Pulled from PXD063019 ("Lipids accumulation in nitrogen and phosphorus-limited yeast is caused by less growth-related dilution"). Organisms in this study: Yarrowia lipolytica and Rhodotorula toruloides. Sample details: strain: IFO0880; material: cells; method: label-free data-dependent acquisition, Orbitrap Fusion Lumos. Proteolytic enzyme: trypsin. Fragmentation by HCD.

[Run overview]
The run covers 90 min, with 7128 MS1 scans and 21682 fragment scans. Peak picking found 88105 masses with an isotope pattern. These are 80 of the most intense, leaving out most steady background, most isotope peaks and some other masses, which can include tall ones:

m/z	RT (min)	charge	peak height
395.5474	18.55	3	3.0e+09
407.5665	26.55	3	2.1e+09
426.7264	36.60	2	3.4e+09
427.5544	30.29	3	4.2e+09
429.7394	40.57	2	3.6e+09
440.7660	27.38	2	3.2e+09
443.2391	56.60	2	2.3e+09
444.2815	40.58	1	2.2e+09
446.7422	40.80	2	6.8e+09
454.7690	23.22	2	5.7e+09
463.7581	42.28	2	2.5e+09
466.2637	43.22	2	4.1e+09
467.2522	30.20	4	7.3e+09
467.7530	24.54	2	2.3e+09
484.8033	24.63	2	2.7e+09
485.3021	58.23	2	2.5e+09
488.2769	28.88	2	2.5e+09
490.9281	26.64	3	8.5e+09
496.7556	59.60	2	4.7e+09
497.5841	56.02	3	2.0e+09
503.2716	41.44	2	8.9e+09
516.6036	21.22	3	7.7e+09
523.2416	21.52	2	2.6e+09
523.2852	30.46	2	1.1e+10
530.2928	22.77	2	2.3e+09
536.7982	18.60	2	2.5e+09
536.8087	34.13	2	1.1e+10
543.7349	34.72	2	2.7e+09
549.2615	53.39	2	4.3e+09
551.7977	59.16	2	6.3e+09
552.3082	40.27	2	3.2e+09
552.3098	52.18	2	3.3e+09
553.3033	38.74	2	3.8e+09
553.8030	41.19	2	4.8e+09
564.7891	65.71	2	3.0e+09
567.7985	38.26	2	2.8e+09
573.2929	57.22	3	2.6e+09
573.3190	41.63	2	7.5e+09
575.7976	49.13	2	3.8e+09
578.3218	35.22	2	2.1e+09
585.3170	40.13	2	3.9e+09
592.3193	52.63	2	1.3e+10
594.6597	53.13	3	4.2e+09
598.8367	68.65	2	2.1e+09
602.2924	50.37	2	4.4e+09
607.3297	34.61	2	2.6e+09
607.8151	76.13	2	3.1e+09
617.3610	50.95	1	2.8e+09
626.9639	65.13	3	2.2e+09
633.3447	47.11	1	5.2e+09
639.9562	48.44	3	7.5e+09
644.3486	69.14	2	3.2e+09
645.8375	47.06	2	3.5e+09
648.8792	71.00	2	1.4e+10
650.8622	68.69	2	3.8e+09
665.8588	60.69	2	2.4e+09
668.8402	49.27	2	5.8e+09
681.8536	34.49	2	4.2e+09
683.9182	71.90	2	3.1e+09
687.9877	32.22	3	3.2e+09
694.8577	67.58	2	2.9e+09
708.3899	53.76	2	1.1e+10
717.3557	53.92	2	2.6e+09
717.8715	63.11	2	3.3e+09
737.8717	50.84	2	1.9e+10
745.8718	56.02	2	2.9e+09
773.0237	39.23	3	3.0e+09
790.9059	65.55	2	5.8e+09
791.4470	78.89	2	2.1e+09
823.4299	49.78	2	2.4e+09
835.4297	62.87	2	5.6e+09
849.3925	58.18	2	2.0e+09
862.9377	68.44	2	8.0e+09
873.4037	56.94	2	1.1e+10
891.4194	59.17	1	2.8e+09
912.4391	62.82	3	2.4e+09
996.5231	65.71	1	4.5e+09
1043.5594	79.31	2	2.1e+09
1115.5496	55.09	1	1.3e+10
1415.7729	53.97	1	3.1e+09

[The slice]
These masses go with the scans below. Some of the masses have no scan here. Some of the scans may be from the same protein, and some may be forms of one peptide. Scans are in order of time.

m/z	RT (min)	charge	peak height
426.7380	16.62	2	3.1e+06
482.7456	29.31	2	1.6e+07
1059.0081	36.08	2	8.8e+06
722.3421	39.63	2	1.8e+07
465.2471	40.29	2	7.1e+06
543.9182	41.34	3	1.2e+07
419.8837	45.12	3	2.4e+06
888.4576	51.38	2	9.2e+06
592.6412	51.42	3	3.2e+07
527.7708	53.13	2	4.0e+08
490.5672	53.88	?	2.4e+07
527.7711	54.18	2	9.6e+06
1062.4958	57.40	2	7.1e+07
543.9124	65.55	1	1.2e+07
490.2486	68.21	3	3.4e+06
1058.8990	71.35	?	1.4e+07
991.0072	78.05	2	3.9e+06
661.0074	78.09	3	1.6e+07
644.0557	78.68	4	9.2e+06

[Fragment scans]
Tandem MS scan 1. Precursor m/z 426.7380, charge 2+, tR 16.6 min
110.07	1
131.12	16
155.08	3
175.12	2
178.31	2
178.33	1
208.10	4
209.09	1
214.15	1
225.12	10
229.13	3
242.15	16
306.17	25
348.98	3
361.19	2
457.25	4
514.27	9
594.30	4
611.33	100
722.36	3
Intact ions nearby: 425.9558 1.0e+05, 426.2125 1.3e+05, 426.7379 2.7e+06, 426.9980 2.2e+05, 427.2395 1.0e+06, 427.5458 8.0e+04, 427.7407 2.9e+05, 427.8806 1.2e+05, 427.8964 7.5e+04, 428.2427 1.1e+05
First choice: LQPGPNAR
Match probability: 0.85
From: Mannosyltransferase (FGENESH: predicted gene_1.601, A0A0K3C8B8)
Peak labels:
155.08 int. PG
175.12 y1
214.15 a2
225.12 b2-NH3
229.13 y4²⁺
242.15 b2
306.17 y6²⁺
457.25 y4
514.27 y5
594.30 y6-NH3
611.33 y6
722.36 y7-NH3

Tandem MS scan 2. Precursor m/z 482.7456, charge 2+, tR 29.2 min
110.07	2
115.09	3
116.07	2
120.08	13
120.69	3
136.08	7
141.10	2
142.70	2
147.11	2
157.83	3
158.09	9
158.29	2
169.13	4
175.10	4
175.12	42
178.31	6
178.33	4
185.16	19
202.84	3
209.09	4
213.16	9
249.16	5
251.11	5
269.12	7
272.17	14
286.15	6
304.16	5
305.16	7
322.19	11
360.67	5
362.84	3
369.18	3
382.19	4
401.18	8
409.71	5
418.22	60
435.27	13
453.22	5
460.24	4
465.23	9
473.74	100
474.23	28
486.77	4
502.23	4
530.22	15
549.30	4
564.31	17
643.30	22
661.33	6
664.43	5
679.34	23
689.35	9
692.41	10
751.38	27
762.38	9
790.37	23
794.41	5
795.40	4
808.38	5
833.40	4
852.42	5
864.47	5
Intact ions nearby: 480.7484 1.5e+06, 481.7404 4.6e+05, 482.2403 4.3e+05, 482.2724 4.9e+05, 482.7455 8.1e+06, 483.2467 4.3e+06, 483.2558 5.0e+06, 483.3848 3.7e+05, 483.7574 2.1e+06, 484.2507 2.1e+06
First choice: ERDELFR
Match probability: 0.80
Other candidates: REDEIFR, probability 0.05
Peak labels (top candidate):
120.08 F immonium
158.09 y1-NH3
175.12 y1
269.12 b2-NH3
286.15 b2
305.16 y2-NH3
322.19 y2
401.18 b3
409.71 y6-NH3²⁺
418.22 y6²⁺
435.27 y3
473.74 precursor-H2O²⁺
474.23 precursor-NH3²⁺
502.23 a4
530.22 b4
564.31 y4
643.30 b5
661.33 y5-H2O
679.34 y5
762.38 a6
790.37 b6

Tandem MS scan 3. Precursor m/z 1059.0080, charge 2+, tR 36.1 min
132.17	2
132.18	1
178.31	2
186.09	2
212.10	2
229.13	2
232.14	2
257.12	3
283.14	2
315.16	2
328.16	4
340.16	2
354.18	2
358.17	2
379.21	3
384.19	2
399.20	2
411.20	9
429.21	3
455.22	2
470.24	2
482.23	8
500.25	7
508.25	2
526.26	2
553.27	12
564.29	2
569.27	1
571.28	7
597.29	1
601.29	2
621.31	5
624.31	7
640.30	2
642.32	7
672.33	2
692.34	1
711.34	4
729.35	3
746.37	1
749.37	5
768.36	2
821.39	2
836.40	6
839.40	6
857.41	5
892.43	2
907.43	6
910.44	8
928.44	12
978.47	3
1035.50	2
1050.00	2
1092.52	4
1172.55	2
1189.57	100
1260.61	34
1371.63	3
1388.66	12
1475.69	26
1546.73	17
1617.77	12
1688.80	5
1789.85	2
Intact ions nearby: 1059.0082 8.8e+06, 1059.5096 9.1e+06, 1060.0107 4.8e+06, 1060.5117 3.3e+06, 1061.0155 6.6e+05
First choice: GGAAATAAASQAPGGAASGAGGQFGR
Match probability: 0.99
From: BY PROTMAP: gi|342319143|gb|EGU11093.1| Proteophosphoglycan 5 [Rhodotorula glutinis ATCC 204091] (FGENESH: predicted gene_10.332, A0A0K3CIZ0)
Peak labels:
186.09 b3
212.10 int. PGG
229.13 a4
232.14 y2
257.12 b4
283.14 int. APGG
315.16 int. AAAT
328.16 b5
354.18 int. QAPG
358.17 int. AASQ
379.21 y3
384.19 int. SQAP
411.20 b6-H2O
429.21 b6
482.23 b7-H2O
500.25 b7
553.27 b8-H2O
564.29 y5
571.28 b8
621.31 y6
624.31 b9-H2O
642.32 b9
692.34 y7
711.34 b10-H2O
729.35 b10
749.37 y8
836.40 y9
839.40 b11-H2O
857.41 b11
907.43 y10
910.44 b12-H2O
928.44 b12
978.47 y11
1035.50 y12
1050.00 precursor-H2O²⁺
1092.52 y13
1172.55 y14-NH3
1189.57 y14
1260.61 y15
1371.63 y16-NH3
1388.66 y16
1475.69 y17
1546.73 y18
1617.77 y19
1688.80 y20
1789.85 y21

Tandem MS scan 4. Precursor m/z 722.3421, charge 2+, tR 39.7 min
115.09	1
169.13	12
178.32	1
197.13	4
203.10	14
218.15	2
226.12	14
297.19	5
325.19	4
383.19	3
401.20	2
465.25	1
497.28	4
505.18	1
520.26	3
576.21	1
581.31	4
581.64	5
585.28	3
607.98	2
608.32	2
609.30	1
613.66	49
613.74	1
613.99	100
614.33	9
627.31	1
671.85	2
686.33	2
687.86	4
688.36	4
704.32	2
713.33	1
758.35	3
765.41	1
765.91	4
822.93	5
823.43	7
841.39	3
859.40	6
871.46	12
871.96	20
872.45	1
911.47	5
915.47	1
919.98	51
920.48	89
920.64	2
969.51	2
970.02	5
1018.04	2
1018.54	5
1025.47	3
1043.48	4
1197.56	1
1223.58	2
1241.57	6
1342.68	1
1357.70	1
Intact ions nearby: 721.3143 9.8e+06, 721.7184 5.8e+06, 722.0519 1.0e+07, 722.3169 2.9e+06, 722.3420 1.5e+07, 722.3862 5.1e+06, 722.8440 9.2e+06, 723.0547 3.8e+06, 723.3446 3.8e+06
First choice: HTSSTLMTPSPTPS
Match probability: 0.90
From: BY PROTMAP: gi|472583726|gb|EMS21350.1| mitochondrial carrier protein, family 25 [Rhodosporidium toruloides NP11] gi|647403222|emb|CDR49364.1| RHTO0S26e00254g1_1 [Rhodosporidium toruloides] (FGENESH: predicted gene_4.140, A0A0K3CC76)
Peak labels:
203.10 y2
383.19 y4-H2O
401.20 y4
585.28 y6
627.31 b6
686.33 y7
713.33 precursor-H2O²⁺
758.35 b7
841.39 b8-H2O
859.40 b8
1025.47 b10-H2O
1043.48 b10
1223.58 b12-H2O
1241.57 b12

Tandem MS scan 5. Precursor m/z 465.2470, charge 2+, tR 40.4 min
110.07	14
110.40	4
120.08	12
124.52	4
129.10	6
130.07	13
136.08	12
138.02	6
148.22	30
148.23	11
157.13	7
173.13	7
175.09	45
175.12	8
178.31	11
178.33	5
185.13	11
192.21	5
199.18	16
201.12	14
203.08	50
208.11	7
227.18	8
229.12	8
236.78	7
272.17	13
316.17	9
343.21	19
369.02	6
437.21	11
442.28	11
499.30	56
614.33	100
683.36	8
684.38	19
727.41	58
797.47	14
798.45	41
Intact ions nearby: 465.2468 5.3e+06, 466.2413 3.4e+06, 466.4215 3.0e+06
First choice: MAIDGVAPR
Match probability: 0.99
From: 5'-3' exoribonuclease (FGENESH: predicted gene_5.555, A0A0K3CBL7)
Peak labels:
157.13 int. AI-CO
175.09 a2
175.12 y1
185.13 int. AI
201.12 int. ID-CO
203.08 b2
229.12 int. ID
272.17 y2
316.17 b3
343.21 y3
442.28 y4
499.30 y5
614.33 y6
727.41 y7
798.45 y8

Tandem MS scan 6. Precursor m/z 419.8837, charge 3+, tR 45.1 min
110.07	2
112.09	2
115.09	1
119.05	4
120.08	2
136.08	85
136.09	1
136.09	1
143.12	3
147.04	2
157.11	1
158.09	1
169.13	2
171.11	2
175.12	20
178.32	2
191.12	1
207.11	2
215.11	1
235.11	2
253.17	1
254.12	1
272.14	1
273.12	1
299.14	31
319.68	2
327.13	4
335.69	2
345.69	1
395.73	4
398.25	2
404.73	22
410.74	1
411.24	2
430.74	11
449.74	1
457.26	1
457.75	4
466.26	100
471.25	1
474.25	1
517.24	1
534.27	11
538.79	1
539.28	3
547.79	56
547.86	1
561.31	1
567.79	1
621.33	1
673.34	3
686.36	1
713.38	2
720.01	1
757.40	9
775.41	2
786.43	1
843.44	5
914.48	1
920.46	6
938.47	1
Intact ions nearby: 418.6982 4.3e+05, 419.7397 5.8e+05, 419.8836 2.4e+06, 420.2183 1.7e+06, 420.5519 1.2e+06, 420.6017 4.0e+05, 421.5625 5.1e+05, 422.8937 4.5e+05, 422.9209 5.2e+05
First choice: YYAGIRPFDR
Match probability: 0.99
From: Holocytochrome c-type synthase (FGENESH: predicted gene_2.209, A0A0K3C671)
Peak labels:
112.09 R-NH3 immonium
120.08 F immonium
136.08 Y immonium
143.12 int. GI-CO
157.11 y1-H2O
158.09 y1-NH3
171.11 int. GI
175.12 y1
272.14 y2-H2O
273.12 y2-NH3
299.14 a2
327.13 b2
345.69 y5²⁺
398.25 int. AGIR
430.74 y7²⁺
457.26 y8-H2O²⁺
457.75 y8-NH3²⁺
466.26 y8²⁺
517.24 y4-NH3
534.27 y4
538.79 y9-H2O²⁺
539.28 y9-NH3²⁺
547.79 y9²⁺
673.34 y5-NH3
786.43 y6-NH3
843.44 y7-NH3
914.48 y8-NH3

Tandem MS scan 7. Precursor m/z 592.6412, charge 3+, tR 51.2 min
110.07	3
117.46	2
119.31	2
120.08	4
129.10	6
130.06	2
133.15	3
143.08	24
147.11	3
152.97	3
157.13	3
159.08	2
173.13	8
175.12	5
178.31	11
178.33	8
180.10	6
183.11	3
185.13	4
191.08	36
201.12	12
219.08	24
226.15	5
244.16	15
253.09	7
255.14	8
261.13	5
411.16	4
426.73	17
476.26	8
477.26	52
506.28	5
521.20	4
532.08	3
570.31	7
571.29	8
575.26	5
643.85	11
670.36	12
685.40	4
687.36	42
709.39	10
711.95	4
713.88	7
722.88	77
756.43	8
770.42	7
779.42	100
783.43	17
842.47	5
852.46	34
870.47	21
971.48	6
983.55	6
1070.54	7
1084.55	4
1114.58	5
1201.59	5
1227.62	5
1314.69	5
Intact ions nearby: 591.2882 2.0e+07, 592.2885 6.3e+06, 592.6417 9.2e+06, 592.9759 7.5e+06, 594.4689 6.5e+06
First choice: SMLASFQGRPQELSPK
Match probability: 0.99
From: Holocytochrome c-type synthase (FGENESH: predicted gene_2.209, A0A0K3C671)
Peak labels:
120.08 F immonium
129.10 y1-H2O
147.11 y1
157.13 int. LA-CO
159.08 int. AS
173.13 int. LS-CO
183.11 int. LS-H2O
185.13 int. LA
191.08 a2
201.12 int. LS
219.08 b2
226.15 y2-H2O
244.16 y2
506.28 y9²⁺
570.31 y10²⁺
643.85 y11²⁺
687.36 y12²⁺
713.88 y13-H2O²⁺
722.88 y13²⁺
770.42 y14-H2O²⁺
779.42 y14²⁺

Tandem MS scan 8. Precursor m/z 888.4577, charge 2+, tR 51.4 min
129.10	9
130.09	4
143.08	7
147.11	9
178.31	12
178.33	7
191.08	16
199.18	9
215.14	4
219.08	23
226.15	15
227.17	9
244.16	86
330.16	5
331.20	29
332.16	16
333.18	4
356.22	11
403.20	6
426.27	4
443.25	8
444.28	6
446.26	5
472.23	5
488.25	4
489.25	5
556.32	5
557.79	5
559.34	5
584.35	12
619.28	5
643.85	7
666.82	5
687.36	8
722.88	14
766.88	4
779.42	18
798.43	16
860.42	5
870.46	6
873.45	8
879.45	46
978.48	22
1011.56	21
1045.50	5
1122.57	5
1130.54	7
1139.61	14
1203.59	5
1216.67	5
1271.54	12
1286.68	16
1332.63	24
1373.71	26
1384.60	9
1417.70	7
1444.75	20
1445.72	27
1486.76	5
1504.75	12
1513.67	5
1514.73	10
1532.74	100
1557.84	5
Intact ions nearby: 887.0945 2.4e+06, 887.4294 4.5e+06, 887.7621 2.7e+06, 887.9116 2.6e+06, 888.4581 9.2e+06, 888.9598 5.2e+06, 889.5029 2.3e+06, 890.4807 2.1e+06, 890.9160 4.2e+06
The same neutral mass as scan 7, in a different charge state and at about the same time. The peaks in common include that scan's b2, y1, y2, y11²⁺, y12²⁺, y13²⁺ and y14²⁺.
First choice: SMLASFQGRPQELSPK
Match probability: 0.99
From: Holocytochrome c-type synthase (FGENESH: predicted gene_2.209, A0A0K3C671)
Peak labels:
129.10 y1-H2O
130.09 y1-NH3
147.11 y1
191.08 a2
219.08 b2
226.15 y2-H2O
244.16 y2
330.16 int. ELS
331.20 y3
332.16 b3
403.20 b4
426.27 y4-H2O
444.28 y4
472.23 b5-H2O
619.28 b6-H2O
643.85 y11²⁺
666.82 b12²⁺
687.36 y12²⁺
722.88 y13²⁺
766.88 b14²⁺
779.42 y14²⁺
798.43 y7
879.45 precursor-H2O²⁺
978.48 b9
1011.56 y9
1122.57 y10-NH3
1139.61 y10
1203.59 b11
1286.68 y11
1332.63 b12
1373.71 y12
1444.75 y13
1445.72 b13
1504.75 a14
1514.73 b14-H2O
1532.74 b14
1557.84 y14

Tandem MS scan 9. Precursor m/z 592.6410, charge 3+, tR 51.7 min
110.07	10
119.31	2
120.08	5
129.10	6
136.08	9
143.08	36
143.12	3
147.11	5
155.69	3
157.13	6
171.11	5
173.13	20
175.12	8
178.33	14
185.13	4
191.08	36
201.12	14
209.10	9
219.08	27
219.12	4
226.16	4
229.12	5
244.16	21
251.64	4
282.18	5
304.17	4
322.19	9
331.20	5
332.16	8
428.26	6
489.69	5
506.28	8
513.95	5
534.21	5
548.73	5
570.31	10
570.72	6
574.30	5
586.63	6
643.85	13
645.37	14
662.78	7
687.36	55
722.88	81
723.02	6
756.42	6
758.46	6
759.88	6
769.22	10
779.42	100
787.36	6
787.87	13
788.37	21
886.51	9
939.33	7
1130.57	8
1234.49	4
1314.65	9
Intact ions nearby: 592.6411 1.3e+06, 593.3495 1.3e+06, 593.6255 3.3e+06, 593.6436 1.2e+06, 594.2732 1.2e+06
The same neutral mass as scan 8, in a different charge state and at about the same time. Shared peaks include that scan's b3, y1, y2, y3, y11²⁺, y12²⁺, y13²⁺ and y14²⁺.
First choice: SMLASFQGRPQELSPK
Match probability: 0.99
From: Holocytochrome c-type synthase (FGENESH: predicted gene_2.209, A0A0K3C671)
Peak labels:
120.08 F immonium
129.10 y1-H2O
147.11 y1
157.13 int. LA-CO
173.13 int. LS-CO
185.13 int. LA
191.08 a2
201.12 int. LS
219.08 b2
226.16 y2-H2O
244.16 y2
331.20 y3
332.16 b3
506.28 y9²⁺
570.31 y10²⁺
643.85 y11²⁺
687.36 y12²⁺
722.88 y13²⁺
779.42 y14²⁺

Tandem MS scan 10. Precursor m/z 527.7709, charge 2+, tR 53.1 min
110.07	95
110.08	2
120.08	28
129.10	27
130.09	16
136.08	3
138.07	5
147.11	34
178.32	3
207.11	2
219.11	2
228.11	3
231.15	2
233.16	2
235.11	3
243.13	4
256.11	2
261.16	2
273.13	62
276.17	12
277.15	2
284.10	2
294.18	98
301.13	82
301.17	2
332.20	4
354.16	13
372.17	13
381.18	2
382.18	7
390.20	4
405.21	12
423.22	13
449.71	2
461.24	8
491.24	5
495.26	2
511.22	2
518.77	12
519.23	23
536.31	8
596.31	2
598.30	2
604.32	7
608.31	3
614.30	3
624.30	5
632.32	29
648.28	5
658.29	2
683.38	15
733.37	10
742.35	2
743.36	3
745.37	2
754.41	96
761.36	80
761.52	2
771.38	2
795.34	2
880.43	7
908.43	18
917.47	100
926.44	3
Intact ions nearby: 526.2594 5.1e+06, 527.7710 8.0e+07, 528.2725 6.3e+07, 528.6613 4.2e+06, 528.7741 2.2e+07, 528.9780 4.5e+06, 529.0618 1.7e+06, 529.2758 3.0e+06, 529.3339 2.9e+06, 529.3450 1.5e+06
First choice: HYAFIEFK
Match probability: 0.99
From: Ribosomal biogenesis protein Gar2 (Rt10032_c02g1000, A0A511K9D9)
Peak labels:
110.07 H immonium
120.08 F immonium
129.10 y1-H2O
130.09 y1-NH3
136.08 Y immonium
147.11 y1
207.11 int. YA-CO
219.11 int. AF
233.16 int. FI-CO
235.11 int. YA
243.13 int. IE
261.16 int. FI
273.13 a2
276.17 y2-H2O
277.15 y2-NH3
294.18 y2
301.13 b2
332.20 int. AFI
354.16 b3-H2O
372.17 b3
381.18 b6²⁺
382.18 int. YAF
390.20 int. FIE
405.21 y3-H2O
423.22 y3
461.24 int. AFIE
491.24 a4
495.26 int. YAFI
518.77 precursor-H2O²⁺
519.23 b4
536.31 y4
604.32 a5
632.32 b5
683.38 y5
733.37 a6
743.36 b6-H2O
754.41 y6
761.36 b6
880.43 a7
908.43 b7
917.47 y7

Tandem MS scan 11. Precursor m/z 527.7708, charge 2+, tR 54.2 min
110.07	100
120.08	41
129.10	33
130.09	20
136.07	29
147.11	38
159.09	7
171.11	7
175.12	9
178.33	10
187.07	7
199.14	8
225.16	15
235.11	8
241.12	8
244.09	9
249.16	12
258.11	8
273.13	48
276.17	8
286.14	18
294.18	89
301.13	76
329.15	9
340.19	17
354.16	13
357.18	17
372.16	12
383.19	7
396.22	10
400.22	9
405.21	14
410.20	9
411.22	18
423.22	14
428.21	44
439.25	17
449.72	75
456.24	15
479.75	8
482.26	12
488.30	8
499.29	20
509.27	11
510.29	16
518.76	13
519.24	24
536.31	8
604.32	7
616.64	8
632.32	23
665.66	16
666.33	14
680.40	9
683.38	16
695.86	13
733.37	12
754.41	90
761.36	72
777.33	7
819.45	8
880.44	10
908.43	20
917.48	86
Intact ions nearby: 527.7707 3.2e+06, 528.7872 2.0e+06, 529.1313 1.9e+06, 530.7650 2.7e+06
Same precursor as scan 10. Shared peaks include that scan's b7, y1, y2, y3, y4, y5, y6 and y7.
First choice: HYAFIEFK
Match probability: 0.99
From: Ribosomal biogenesis protein Gar2 (Rt10032_c02g1000, A0A511K9D9)
Peak labels:
110.07 H immonium
120.08 F immonium
129.10 y1-H2O
130.09 y1-NH3
136.07 Y immonium
147.11 y1
235.11 int. YA
273.13 a2
276.17 y2-H2O
294.18 y2
301.13 b2
354.16 b3-H2O
372.16 b3
405.21 y3-H2O
423.22 y3
518.76 precursor-H2O²⁺
519.24 b4
536.31 y4
604.32 a5
632.32 b5
683.38 y5
754.41 y6
761.36 b6
880.44 a7
908.43 b7
917.48 y7

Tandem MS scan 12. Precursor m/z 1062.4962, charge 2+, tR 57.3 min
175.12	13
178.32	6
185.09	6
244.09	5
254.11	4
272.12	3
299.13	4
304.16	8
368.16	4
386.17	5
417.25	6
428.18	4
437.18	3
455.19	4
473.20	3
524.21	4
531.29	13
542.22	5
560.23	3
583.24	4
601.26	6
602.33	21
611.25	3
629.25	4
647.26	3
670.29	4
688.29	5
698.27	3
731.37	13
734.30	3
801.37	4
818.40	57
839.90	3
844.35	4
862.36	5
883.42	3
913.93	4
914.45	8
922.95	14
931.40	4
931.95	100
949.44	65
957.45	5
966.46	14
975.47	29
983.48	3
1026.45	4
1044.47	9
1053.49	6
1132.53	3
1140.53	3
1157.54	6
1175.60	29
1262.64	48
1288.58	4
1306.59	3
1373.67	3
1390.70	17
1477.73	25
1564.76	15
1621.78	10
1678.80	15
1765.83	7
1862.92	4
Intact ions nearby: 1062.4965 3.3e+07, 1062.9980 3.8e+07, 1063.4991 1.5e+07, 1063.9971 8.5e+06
First choice: SSSPSGGSSQSLLMSEANLER
Match probability: 0.99
From: ABC1 family-domain containing protein (AAT19DRAFT_10633, A0A2S9ZZD9)
Peak labels:
175.12 y1
185.09 int. SP
244.09 b3-H2O
254.11 int. SSP-H2O
272.12 int. SSP
299.13 int. PSGG
304.16 y2
386.17 int. PSGGS
417.25 y3
428.18 b5-H2O
473.20 int. PSGGSS
531.29 y4
542.22 b7-H2O
560.23 b7
602.33 y5
629.25 b8-H2O
647.26 b8
731.37 y6
734.30 b9
801.37 y7-NH3
818.40 y7
839.90 y16²⁺
844.35 b10-H2O
862.36 b10
883.42 y17²⁺
922.95 y18-H2O²⁺
931.95 y18²⁺
949.44 y8
966.46 y19-H2O²⁺
975.47 y19²⁺
1044.47 b12-H2O
1053.49 precursor-H2O²⁺
1157.54 b13-H2O
1175.60 y10
1262.64 y11
1288.58 b14-H2O
1306.59 b14
1373.67 y12-NH3
1390.70 y12
1477.73 y13
1564.76 y14
1621.78 y15
1678.80 y16
1765.83 y17

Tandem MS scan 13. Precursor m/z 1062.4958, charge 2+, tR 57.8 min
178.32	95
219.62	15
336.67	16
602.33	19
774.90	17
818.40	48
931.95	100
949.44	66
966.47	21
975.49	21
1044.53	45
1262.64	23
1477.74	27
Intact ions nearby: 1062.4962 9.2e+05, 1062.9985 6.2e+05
Same precursor as scan 12 and at about the same time. Recurring here: that scan's y5, y7, y8, y11, y13 and y18²⁺.
First choice: SSSPSGGSSQSLLMSEANLER
Match probability: 0.90
From: ABC1 family-domain containing protein (AAT19DRAFT_10633, A0A2S9ZZD9)
Peak labels:
602.33 y5
818.40 y7
931.95 y18²⁺
949.44 y8
966.47 y19-H2O²⁺
1044.53 y9-H2O
1262.64 y11
1477.74 y13

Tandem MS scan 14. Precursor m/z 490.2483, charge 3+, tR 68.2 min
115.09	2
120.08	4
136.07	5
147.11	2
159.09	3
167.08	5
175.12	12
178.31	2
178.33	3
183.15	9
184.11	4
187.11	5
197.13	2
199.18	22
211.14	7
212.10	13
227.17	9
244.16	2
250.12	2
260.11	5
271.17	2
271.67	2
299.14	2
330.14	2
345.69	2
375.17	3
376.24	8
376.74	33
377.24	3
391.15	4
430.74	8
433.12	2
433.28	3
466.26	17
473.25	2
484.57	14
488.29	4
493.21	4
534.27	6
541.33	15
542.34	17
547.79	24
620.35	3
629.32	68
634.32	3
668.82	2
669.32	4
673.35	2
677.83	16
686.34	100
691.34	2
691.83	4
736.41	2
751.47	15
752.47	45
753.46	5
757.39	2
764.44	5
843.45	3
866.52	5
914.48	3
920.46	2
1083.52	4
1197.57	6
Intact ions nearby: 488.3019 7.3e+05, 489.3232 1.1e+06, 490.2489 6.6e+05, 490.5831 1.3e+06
Compared with scan 6, the neutral mass is about 211.09 Da heavier. Shared peaks include that scan's y1, y4, y5²⁺, y7²⁺, y8²⁺ and y9²⁺.
First choice: PNYYAGIRPFDR
Match probability: 0.99
From: Holocytochrome c-type synthase (FGENESH: predicted gene_2.209, A0A0K3C671)
Peak labels:
120.08 F immonium
136.07 Y immonium
175.12 y1
184.11 a2
212.10 b2
345.69 y5²⁺
375.17 b3
430.74 y7²⁺
466.26 y8²⁺
484.57 precursor-NH3³⁺
534.27 y4
547.79 y9²⁺
629.32 y10²⁺
673.35 y5-NH3
677.83 y11-NH3²⁺
686.34 y11²⁺
843.45 y7-NH3
914.48 y8-NH3

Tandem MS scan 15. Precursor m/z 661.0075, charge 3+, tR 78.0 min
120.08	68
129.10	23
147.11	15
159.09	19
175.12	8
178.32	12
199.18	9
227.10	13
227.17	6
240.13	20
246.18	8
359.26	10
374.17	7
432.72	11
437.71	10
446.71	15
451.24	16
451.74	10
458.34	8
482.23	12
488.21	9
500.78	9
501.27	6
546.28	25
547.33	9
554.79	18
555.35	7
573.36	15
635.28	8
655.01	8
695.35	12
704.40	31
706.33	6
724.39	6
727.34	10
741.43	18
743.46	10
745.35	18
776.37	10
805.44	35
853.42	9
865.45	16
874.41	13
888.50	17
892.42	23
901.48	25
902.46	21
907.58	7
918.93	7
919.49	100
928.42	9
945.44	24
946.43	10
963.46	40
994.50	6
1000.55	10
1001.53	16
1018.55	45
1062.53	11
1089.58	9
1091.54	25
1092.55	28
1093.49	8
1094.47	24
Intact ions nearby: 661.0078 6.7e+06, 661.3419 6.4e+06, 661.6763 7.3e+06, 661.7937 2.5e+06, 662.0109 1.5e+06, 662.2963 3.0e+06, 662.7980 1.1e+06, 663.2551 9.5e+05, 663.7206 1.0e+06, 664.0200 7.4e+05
First choice: EKPEFNFAVNTMDVIVK
Match probability: 0.99
From: Nucleolar complex-associated protein 3 (FGENESH: predicted gene_1.709, A0A0K3C7P2)
Peak labels:
120.08 F immonium
129.10 y1-H2O
147.11 y1
227.10 int. PE
240.13 b2-H2O
246.18 y2
359.26 y3
374.17 int. PEF
437.71 b7-H2O²⁺
446.71 b7²⁺
451.24 y8-H2O²⁺
451.74 y8-NH3²⁺
458.34 y4
482.23 b8²⁺
488.21 int. PEFN
500.78 y9-H2O²⁺
501.27 y9-NH3²⁺
555.35 y5-H2O
573.36 y5
635.28 int. PEFNF
655.01 precursor-H2O³⁺
704.40 y6
727.34 b6-H2O
745.35 b6
805.44 y7
853.42 y15-H2O²⁺
874.41 b7-H2O
892.42 b7
901.48 y8-H2O
902.46 y8-NH3
919.49 y8
945.44 b8-H2O
946.43 b8-NH3
963.46 b8
1000.55 y9-H2O
1001.53 y9-NH3
1018.55 y9
1062.53 b9

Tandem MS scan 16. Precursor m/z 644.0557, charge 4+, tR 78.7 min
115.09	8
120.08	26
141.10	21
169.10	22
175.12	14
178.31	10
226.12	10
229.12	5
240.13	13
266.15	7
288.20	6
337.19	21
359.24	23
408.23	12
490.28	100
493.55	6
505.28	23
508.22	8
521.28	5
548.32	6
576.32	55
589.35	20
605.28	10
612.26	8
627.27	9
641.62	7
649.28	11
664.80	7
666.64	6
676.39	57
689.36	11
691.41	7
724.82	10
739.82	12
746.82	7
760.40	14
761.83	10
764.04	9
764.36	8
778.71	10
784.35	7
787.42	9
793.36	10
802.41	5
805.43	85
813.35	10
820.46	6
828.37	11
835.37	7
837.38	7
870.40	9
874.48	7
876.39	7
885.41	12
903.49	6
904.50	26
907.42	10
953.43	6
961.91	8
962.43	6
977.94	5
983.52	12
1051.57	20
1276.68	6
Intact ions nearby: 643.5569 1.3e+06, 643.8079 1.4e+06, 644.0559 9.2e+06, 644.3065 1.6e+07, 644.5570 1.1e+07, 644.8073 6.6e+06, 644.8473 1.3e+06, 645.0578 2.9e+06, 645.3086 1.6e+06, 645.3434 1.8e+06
First choice: not identified

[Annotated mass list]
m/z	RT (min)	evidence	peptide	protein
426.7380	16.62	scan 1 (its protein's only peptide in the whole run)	LQPGPNAR	Mannosyltransferase (A0A0K3C8B8) (rests on one peptide)
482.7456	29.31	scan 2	ERDELFR (uncertain)	-
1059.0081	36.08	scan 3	GGAAATAAASQAPGGAASGAGGQFGR	BY PROTMAP: gi|342319143|gb|EGU11093.1| Proteophosphoglycan 5 [Rhodotorula glutinis ATCC 204091] (A0A0K3CIZ0)
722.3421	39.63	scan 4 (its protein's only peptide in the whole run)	HTSSTLMTPSPTPS	BY PROTMAP: gi|472583726|gb|EMS21350.1| mitochondrial carrier protein, family 25 [Rhodosporidium toruloides NP11] gi|647403222|emb|CDR49364.1| RHTO0S26e00254g1_1 [Rhodosporidium toruloides] (A0A0K3CC76) (rests on one peptide)
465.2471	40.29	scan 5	MAIDGVAPR	5'-3' exoribonuclease (A0A0K3CBL7)
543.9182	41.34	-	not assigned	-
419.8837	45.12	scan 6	YYAGIRPFDR	Holocytochrome c-type synthase (A0A0K3C671)
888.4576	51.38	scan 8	SMLASFQGRPQELSPK	Holocytochrome c-type synthase (A0A0K3C671)
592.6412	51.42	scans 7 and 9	SMLASFQGRPQELSPK	Holocytochrome c-type synthase (A0A0K3C671)
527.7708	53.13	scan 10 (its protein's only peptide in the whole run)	HYAFIEFK	Ribosomal biogenesis protein Gar2 (A0A511K9D9) (rests on one peptide)
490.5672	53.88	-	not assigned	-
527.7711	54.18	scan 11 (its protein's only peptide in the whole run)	HYAFIEFK	Ribosomal biogenesis protein Gar2 (A0A511K9D9) (rests on one peptide)
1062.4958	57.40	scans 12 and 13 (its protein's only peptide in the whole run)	SSSPSGGSSQSLLMSEANLER	ABC1 family-domain containing protein (A0A2S9ZZD9) (rests on one peptide)
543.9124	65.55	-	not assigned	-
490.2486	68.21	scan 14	PNYYAGIRPFDR	Holocytochrome c-type synthase (A0A0K3C671)
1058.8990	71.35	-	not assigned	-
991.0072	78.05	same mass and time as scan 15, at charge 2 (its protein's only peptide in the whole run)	EKPEFNFAVNTMDVIVK	Nucleolar complex-associated protein 3 (A0A0K3C7P2) (rests on one peptide)
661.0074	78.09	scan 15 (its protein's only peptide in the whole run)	EKPEFNFAVNTMDVIVK	Nucleolar complex-associated protein 3 (A0A0K3C7P2) (rests on one peptide)
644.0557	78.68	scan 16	not assigned	-

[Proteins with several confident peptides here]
- Scans 6, 7, 8, 9 and 14: 3 peptides of Holocytochrome c-type synthase (FGENESH: predicted gene_2.209, A0A0K3C671). These scans cover residues 172-187 and 199-210 of its 307 residues.